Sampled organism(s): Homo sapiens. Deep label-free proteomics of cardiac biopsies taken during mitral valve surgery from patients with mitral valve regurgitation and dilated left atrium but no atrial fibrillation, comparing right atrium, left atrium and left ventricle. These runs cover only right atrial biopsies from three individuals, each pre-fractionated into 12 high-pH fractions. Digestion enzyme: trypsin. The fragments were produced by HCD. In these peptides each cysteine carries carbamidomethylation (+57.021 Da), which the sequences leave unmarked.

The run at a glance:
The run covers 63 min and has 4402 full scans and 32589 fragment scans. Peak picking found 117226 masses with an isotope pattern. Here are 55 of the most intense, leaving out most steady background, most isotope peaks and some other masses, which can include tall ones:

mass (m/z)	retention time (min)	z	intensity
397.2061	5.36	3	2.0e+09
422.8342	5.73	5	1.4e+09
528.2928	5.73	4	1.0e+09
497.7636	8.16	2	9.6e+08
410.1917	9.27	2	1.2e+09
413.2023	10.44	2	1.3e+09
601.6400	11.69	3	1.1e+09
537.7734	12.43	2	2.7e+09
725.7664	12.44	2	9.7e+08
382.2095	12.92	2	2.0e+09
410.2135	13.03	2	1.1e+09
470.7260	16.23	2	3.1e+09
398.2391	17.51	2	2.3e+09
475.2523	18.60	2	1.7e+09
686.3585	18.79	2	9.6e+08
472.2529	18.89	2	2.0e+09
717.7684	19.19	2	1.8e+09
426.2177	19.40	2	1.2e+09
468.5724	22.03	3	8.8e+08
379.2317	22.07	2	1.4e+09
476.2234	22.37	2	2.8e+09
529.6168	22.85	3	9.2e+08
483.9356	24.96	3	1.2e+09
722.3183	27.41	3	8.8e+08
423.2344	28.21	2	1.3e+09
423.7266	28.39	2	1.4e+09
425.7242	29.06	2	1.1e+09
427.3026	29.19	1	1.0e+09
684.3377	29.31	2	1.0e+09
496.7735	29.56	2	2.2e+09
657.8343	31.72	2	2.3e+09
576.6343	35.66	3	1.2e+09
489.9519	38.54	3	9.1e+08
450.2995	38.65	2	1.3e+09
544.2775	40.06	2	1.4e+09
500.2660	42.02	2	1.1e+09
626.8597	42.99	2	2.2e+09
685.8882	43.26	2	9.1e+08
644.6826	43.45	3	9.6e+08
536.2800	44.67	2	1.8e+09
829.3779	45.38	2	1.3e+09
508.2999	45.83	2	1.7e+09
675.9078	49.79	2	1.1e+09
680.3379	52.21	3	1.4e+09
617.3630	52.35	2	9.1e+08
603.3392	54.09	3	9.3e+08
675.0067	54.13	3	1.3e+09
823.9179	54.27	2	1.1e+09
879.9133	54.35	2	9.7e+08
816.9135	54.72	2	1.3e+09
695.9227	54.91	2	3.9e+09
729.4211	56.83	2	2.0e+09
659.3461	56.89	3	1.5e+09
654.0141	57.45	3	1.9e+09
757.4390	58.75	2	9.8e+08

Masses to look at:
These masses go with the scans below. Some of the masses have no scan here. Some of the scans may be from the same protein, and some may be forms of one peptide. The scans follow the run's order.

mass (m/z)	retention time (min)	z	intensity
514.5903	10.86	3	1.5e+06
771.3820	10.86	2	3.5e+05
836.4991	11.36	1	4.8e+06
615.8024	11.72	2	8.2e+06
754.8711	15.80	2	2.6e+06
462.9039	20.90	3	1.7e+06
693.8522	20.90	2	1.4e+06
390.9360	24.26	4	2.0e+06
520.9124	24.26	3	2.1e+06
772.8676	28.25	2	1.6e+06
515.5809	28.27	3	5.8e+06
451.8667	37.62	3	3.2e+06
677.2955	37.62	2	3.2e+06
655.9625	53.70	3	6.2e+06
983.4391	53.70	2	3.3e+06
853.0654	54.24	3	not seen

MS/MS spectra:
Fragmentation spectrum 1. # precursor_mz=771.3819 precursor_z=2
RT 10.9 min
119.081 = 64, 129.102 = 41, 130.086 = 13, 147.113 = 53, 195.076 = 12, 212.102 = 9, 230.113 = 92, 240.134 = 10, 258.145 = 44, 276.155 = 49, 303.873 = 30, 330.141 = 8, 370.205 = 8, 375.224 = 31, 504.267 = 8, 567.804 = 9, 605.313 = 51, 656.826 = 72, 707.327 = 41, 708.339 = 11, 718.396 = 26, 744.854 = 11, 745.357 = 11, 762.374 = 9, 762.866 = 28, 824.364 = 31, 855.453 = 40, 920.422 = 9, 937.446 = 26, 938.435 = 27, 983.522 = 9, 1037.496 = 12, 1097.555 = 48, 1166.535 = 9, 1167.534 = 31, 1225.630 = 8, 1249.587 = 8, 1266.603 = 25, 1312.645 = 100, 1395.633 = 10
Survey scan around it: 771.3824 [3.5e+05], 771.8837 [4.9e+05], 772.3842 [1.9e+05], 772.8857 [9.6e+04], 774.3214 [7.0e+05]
Fragment annotation: y1 147.113; y2 276.155; y3 375.224; y4 504.267; y5 605.313; y6 718.396; y7 855.453; y8 983.522; y9 1097.555; y11 1312.645; y11^2+ 656.826; b2 230.113; b7 824.364; b8 937.446; b10 1167.534; b11 1266.603; b12 1395.633; y1-H2O 129.102; y1-NH3 130.086; y2-H2O 258.145; b2-H2O 212.102; b8-NH3 920.422; b11-NH3 1249.587; p-H2O^2+ 762.374; p-NH3^2+ 762.866; int SQN 330.141
Ranked matches:
#1 TQSQNQHITEVEK	0.99

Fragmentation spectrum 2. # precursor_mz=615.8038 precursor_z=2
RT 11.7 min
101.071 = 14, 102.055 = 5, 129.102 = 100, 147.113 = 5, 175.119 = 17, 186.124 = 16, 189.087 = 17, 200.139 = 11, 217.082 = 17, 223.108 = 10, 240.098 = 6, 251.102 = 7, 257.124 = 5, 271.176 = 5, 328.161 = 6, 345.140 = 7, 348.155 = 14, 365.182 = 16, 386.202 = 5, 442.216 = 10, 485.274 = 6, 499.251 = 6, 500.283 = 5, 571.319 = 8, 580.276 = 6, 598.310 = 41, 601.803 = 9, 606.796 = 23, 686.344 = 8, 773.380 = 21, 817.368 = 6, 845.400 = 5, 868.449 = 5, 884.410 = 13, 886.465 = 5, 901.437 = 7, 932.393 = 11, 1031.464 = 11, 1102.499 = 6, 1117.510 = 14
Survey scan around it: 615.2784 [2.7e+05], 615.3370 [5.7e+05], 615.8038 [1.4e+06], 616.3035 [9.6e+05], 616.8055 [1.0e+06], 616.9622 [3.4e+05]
Fragment annotation: y1 147.113; y7 886.465; b3 345.140; y1-H2O 129.102; y7-H2O 868.449; b2-H2O 240.098; a1 101.071; p-H2O^2+ 606.796; imm. E 102.055
Ranked matches:
#1 QESSYYNIVK	0.60
#2 something unlisted	0.40

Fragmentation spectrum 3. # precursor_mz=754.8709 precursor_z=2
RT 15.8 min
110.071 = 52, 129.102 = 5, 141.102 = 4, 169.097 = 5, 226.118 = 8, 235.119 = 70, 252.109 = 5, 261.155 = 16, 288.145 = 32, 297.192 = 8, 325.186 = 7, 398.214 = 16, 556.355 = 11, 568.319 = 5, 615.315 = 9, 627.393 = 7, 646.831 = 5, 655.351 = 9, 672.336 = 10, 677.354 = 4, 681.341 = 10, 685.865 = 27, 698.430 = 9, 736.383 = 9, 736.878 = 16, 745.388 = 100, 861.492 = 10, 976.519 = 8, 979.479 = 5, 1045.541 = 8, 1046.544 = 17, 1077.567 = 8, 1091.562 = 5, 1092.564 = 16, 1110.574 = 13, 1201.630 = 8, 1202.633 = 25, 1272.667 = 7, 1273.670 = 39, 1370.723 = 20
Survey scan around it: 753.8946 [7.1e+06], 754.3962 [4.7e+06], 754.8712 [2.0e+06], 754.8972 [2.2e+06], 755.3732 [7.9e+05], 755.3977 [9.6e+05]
Fragment annotation: y5 556.355; y6 627.393; y7 698.430; y8 861.492; y9 976.519; y10 1077.567; y13^2+ 646.831
Ranked matches:
#1 TDGGTTDYAAPVKGR	0.90

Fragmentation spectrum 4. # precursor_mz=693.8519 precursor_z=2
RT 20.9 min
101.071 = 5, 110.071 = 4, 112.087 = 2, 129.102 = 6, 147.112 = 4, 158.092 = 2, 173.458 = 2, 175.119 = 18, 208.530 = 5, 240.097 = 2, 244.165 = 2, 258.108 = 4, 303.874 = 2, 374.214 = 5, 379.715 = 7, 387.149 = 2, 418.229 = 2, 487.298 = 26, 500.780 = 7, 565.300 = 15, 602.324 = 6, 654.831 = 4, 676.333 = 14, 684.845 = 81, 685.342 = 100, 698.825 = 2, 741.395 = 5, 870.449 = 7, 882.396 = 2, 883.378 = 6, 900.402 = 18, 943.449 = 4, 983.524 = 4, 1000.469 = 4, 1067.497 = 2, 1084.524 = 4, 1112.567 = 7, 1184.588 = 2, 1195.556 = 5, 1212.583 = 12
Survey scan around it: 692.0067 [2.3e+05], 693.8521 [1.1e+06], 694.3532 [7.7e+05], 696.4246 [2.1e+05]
Fragment annotation: y1 175.119; y3 374.214; y4 487.298; y5 602.324; y6^2+ 379.715; y8^2+ 500.780; y9^2+ 565.300; b2 258.108; b3 387.149; b7 900.402; b9 1084.524; b10 1212.583; y1-NH3 158.092; y6-NH3 741.395; y7-NH3 870.449; y8-NH3 983.524; y9-NH3 1112.567; b2-H2O 240.097; b7-H2O 882.396; b7-NH3 883.378; b9-NH3 1067.497; b10-NH3 1195.556; a1 101.071; a10 1184.588; p-H2O^2+ 684.845; p-NH3^2+ 685.342; imm. R-NH3 112.087
Ranked matches:
#1 QEELERDLAQR	0.99

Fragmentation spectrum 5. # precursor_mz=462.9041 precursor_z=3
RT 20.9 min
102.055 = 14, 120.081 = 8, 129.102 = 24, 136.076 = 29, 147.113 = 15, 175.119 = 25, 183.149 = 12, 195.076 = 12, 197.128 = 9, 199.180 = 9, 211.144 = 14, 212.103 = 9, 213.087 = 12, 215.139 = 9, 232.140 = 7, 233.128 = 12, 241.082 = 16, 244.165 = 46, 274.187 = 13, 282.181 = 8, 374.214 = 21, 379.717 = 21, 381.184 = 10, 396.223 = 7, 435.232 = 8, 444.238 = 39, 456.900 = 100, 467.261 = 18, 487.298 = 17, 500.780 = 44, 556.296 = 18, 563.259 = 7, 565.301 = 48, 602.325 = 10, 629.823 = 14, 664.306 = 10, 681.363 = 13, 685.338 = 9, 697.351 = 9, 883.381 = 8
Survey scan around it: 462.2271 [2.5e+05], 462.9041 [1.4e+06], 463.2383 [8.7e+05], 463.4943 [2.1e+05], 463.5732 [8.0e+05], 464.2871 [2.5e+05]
The same neutral mass as scan 4, at another charge and at about the same time. The peaks in common include that scan's y1, y3, y4, y5, y6^2+, y8^2+ and y9^2+.
Fragment annotation: y1 175.119; y3 374.214; y4 487.298; y5 602.325; y6^2+ 379.717; y7^2+ 444.238; y8^2+ 500.780; y9^2+ 565.301; y10^2+ 629.823; y7-H2O^2+ 435.232; y9-H2O^2+ 556.296; b2-NH3 241.082; b7-NH3 883.381; p-H2O^3+ 456.900; imm. E 102.055
Ranked matches:
#1 QEELERDLAQR	0.99

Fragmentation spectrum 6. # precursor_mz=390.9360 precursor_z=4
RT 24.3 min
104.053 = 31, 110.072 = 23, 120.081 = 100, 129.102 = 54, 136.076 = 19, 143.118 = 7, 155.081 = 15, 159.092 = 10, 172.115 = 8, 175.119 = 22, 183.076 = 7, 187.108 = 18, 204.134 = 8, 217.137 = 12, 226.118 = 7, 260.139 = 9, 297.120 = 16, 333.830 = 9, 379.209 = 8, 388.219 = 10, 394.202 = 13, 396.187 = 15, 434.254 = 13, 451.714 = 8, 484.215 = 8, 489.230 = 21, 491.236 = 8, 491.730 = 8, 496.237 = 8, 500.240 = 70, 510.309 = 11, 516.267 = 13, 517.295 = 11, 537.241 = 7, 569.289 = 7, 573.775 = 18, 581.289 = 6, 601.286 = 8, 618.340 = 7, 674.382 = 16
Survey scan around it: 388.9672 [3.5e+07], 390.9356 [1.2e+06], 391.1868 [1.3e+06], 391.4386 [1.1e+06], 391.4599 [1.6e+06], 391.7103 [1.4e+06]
Fragment annotation: y1 175.119; y3 434.254; y4 581.289; y8^2+ 537.241; y9^2+ 601.286; y4-CH4SO 517.295; y5-CH4SO 618.340; y9-CH4SO^2+ 569.289; a2 217.137; imm. M 104.053; imm. F 120.081
Ranked matches:
#1 MLDKEDFTM[Oxidation]MKR	0.85
#2 something unlisted	0.15

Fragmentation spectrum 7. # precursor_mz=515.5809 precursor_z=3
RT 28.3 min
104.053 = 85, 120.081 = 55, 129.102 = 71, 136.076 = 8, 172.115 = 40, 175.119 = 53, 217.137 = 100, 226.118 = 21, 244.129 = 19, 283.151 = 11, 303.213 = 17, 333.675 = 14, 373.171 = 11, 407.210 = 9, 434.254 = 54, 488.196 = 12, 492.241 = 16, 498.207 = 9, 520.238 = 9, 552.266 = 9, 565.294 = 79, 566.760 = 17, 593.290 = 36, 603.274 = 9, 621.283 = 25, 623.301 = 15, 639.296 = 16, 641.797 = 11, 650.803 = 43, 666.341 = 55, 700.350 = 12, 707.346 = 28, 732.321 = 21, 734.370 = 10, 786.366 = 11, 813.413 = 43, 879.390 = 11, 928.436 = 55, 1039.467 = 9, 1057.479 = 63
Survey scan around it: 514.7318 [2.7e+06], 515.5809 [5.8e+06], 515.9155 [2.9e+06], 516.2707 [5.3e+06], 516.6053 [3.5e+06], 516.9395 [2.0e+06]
Compared with scan 6, this peptide measures about 15.99 Da lighter. The peaks in common include scan 6's y1 and y3. Moved by the same mass, divided by the ion's charge: that scan's y4 to 565.294, y9^2+ to 593.290.
Fragment annotation: y1 175.119; y2 303.213; y3 434.254; y4 565.294; y4^2+ 283.151; y5 666.341; y5^2+ 333.675; y6 813.413; y6^2+ 407.210; y7 928.436; y8 1057.479; y9^2+ 593.290; y10^2+ 650.803; y11^2+ 707.346; b6 732.321; b7 879.390; y8-H2O 1039.467; y8-H2O^2+ 520.238; y10-H2O^2+ 641.797; a2 217.137; int DK 244.129; int DKE 373.171; int DKED 488.196; imm. M 104.053; imm. F 120.081
Ranked matches:
#1 MLDKEDFTMMKR	0.99

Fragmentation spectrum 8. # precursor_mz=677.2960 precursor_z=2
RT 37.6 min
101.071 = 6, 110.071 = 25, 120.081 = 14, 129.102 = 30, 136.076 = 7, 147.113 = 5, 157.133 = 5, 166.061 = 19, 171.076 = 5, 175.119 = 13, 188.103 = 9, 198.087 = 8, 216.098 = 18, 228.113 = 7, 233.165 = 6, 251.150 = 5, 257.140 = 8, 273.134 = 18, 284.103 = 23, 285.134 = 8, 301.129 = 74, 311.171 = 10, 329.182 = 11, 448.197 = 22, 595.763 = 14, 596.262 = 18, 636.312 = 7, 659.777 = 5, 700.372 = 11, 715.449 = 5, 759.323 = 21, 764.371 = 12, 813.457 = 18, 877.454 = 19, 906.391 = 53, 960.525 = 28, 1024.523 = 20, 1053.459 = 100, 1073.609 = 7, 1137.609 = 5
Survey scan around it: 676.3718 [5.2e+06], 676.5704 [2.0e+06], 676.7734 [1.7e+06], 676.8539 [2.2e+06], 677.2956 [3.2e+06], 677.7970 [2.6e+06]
Fragment annotation: y1 175.119; y5 596.262; y6 759.323; y7 906.391; y8 1053.459; y9^2+ 595.763; b2 301.129; b3 448.197; a2 273.134; int HF-CO 257.140; int HF 285.134; imm. H 110.071; imm. F 120.081; imm. Y 136.076
Ranked matches:
#1 YHFFYGCGFR	0.99

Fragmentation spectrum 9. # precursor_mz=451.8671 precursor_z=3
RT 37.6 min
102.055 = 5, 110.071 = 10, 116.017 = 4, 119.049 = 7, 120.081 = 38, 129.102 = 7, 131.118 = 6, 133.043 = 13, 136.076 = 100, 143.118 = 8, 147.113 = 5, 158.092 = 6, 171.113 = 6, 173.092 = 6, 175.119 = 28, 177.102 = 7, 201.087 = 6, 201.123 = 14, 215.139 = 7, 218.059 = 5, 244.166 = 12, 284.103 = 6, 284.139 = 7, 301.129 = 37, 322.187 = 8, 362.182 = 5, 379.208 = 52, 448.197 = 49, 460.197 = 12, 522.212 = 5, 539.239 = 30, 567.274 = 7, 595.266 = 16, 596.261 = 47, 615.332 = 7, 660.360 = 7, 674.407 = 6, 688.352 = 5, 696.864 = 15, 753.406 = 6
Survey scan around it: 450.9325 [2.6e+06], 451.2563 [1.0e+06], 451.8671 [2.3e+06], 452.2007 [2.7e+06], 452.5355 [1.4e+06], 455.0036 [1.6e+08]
The same neutral mass as scan 8, in a different charge state and at about the same time. The peaks in common include that scan's b2, b3, y1 and y5.
Fragment annotation: y1 175.119; y2 322.187; y3 379.208; y4 539.239; y5 596.261; b2 301.129; b3 448.197; b4 595.266; y1-NH3 158.092; y3-NH3 362.182; y4-NH3 522.212; a4 567.274; int GC 218.059; imm. H 110.071; imm. F 120.081; imm. C(cam) 133.043; imm. Y 136.076
Ranked matches:
#1 YHFFYGCGFR	0.99

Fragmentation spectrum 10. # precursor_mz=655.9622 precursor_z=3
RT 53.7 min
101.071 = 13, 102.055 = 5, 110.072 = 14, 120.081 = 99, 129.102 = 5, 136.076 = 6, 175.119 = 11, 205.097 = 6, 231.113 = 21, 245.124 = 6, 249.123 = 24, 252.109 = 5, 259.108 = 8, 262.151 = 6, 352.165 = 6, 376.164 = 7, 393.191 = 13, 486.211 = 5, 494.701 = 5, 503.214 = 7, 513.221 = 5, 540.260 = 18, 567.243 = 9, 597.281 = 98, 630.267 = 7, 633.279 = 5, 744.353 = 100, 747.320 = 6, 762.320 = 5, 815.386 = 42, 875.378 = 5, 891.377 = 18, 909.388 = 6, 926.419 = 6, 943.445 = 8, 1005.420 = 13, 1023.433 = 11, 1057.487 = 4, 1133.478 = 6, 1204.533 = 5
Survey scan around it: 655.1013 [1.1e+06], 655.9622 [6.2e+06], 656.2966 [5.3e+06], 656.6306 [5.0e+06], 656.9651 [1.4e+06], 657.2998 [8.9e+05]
Fragment annotation: y1 175.119; y2 262.151; y3 393.191; y4 540.260; y5 597.281; y6 744.353; y7 815.386; y8 943.445; y9 1057.487; b6 762.320; b7 909.388; b8 1023.433; y2-NH3 245.124; y3-NH3 376.164; y8-NH3 926.419; b2-H2O 259.108; b5-H2O 630.267; b7-H2O 891.377; b8-H2O 1005.420; b8-H2O^2+ 503.214; b9-H2O 1133.478; b9-H2O^2+ 567.243; a1 102.055; a2 249.123; int FG 205.097; int HN 252.109; int FGF 352.165; int SFHN 486.211; int HNFN 513.221; imm. Q 101.071; imm. H 110.072; imm. F 120.081
Ranked matches:
#1 EFSFHNFNQAFGFMSR	0.99

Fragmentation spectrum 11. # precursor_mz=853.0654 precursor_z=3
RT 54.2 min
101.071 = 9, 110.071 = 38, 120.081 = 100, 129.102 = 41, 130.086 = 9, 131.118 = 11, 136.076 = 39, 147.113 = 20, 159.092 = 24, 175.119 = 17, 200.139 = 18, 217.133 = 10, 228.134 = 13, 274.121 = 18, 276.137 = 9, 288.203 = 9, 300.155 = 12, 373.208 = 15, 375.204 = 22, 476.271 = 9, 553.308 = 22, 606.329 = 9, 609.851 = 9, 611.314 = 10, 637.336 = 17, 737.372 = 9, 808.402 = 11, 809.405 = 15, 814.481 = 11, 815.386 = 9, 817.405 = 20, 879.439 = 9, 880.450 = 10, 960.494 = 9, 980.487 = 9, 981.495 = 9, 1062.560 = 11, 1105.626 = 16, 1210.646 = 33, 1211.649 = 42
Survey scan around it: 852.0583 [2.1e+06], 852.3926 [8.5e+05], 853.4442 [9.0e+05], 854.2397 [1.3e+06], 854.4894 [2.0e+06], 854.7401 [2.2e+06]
Fragment annotation: y1 175.119; y7 815.386; b3 300.155; imm. Q 101.071; imm. H 110.071; imm. F 120.081; imm. Y 136.076
Ranked matches:
#1 DAIYKEFSFHNFNQAFGFMSR isolated at M+1	0.35
#2 something unlisted	0.65

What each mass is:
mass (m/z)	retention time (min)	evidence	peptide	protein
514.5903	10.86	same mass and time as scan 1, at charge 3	TQSQNQHITEVEK	XIRP2
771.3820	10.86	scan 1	TQSQNQHITEVEK	XIRP2
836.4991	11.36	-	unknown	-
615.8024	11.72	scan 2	QESSYYNIVK (uncertain)	XIRP2, if the peptide is right
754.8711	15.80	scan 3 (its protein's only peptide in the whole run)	TDGGTTDYAAPVKGR	IGHV3-15 (rests on one peptide)
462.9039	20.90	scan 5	QEELERDLAQR	TRIOBP
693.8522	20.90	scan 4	QEELERDLAQR	TRIOBP
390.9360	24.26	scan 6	MLDKEDFTM[Oxidation]MKR	GYS1
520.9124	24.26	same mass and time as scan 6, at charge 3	MLDKEDFTM[Oxidation]MKR	GYS1
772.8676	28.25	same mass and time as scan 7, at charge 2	MLDKEDFTMMKR	GYS1
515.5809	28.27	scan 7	MLDKEDFTMMKR	GYS1
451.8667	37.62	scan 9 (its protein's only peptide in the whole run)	YHFFYGCGFR	BCO2 (rests on one peptide)
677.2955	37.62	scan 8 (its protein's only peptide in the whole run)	YHFFYGCGFR	BCO2 (rests on one peptide)
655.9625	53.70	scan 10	EFSFHNFNQAFGFMSR	PCBD2
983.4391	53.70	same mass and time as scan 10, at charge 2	EFSFHNFNQAFGFMSR	PCBD2
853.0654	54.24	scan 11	DAIYKEFSFHNFNQAFGFMSR isolated at M+1 (only a guess)	PCBD2, if the peptide is right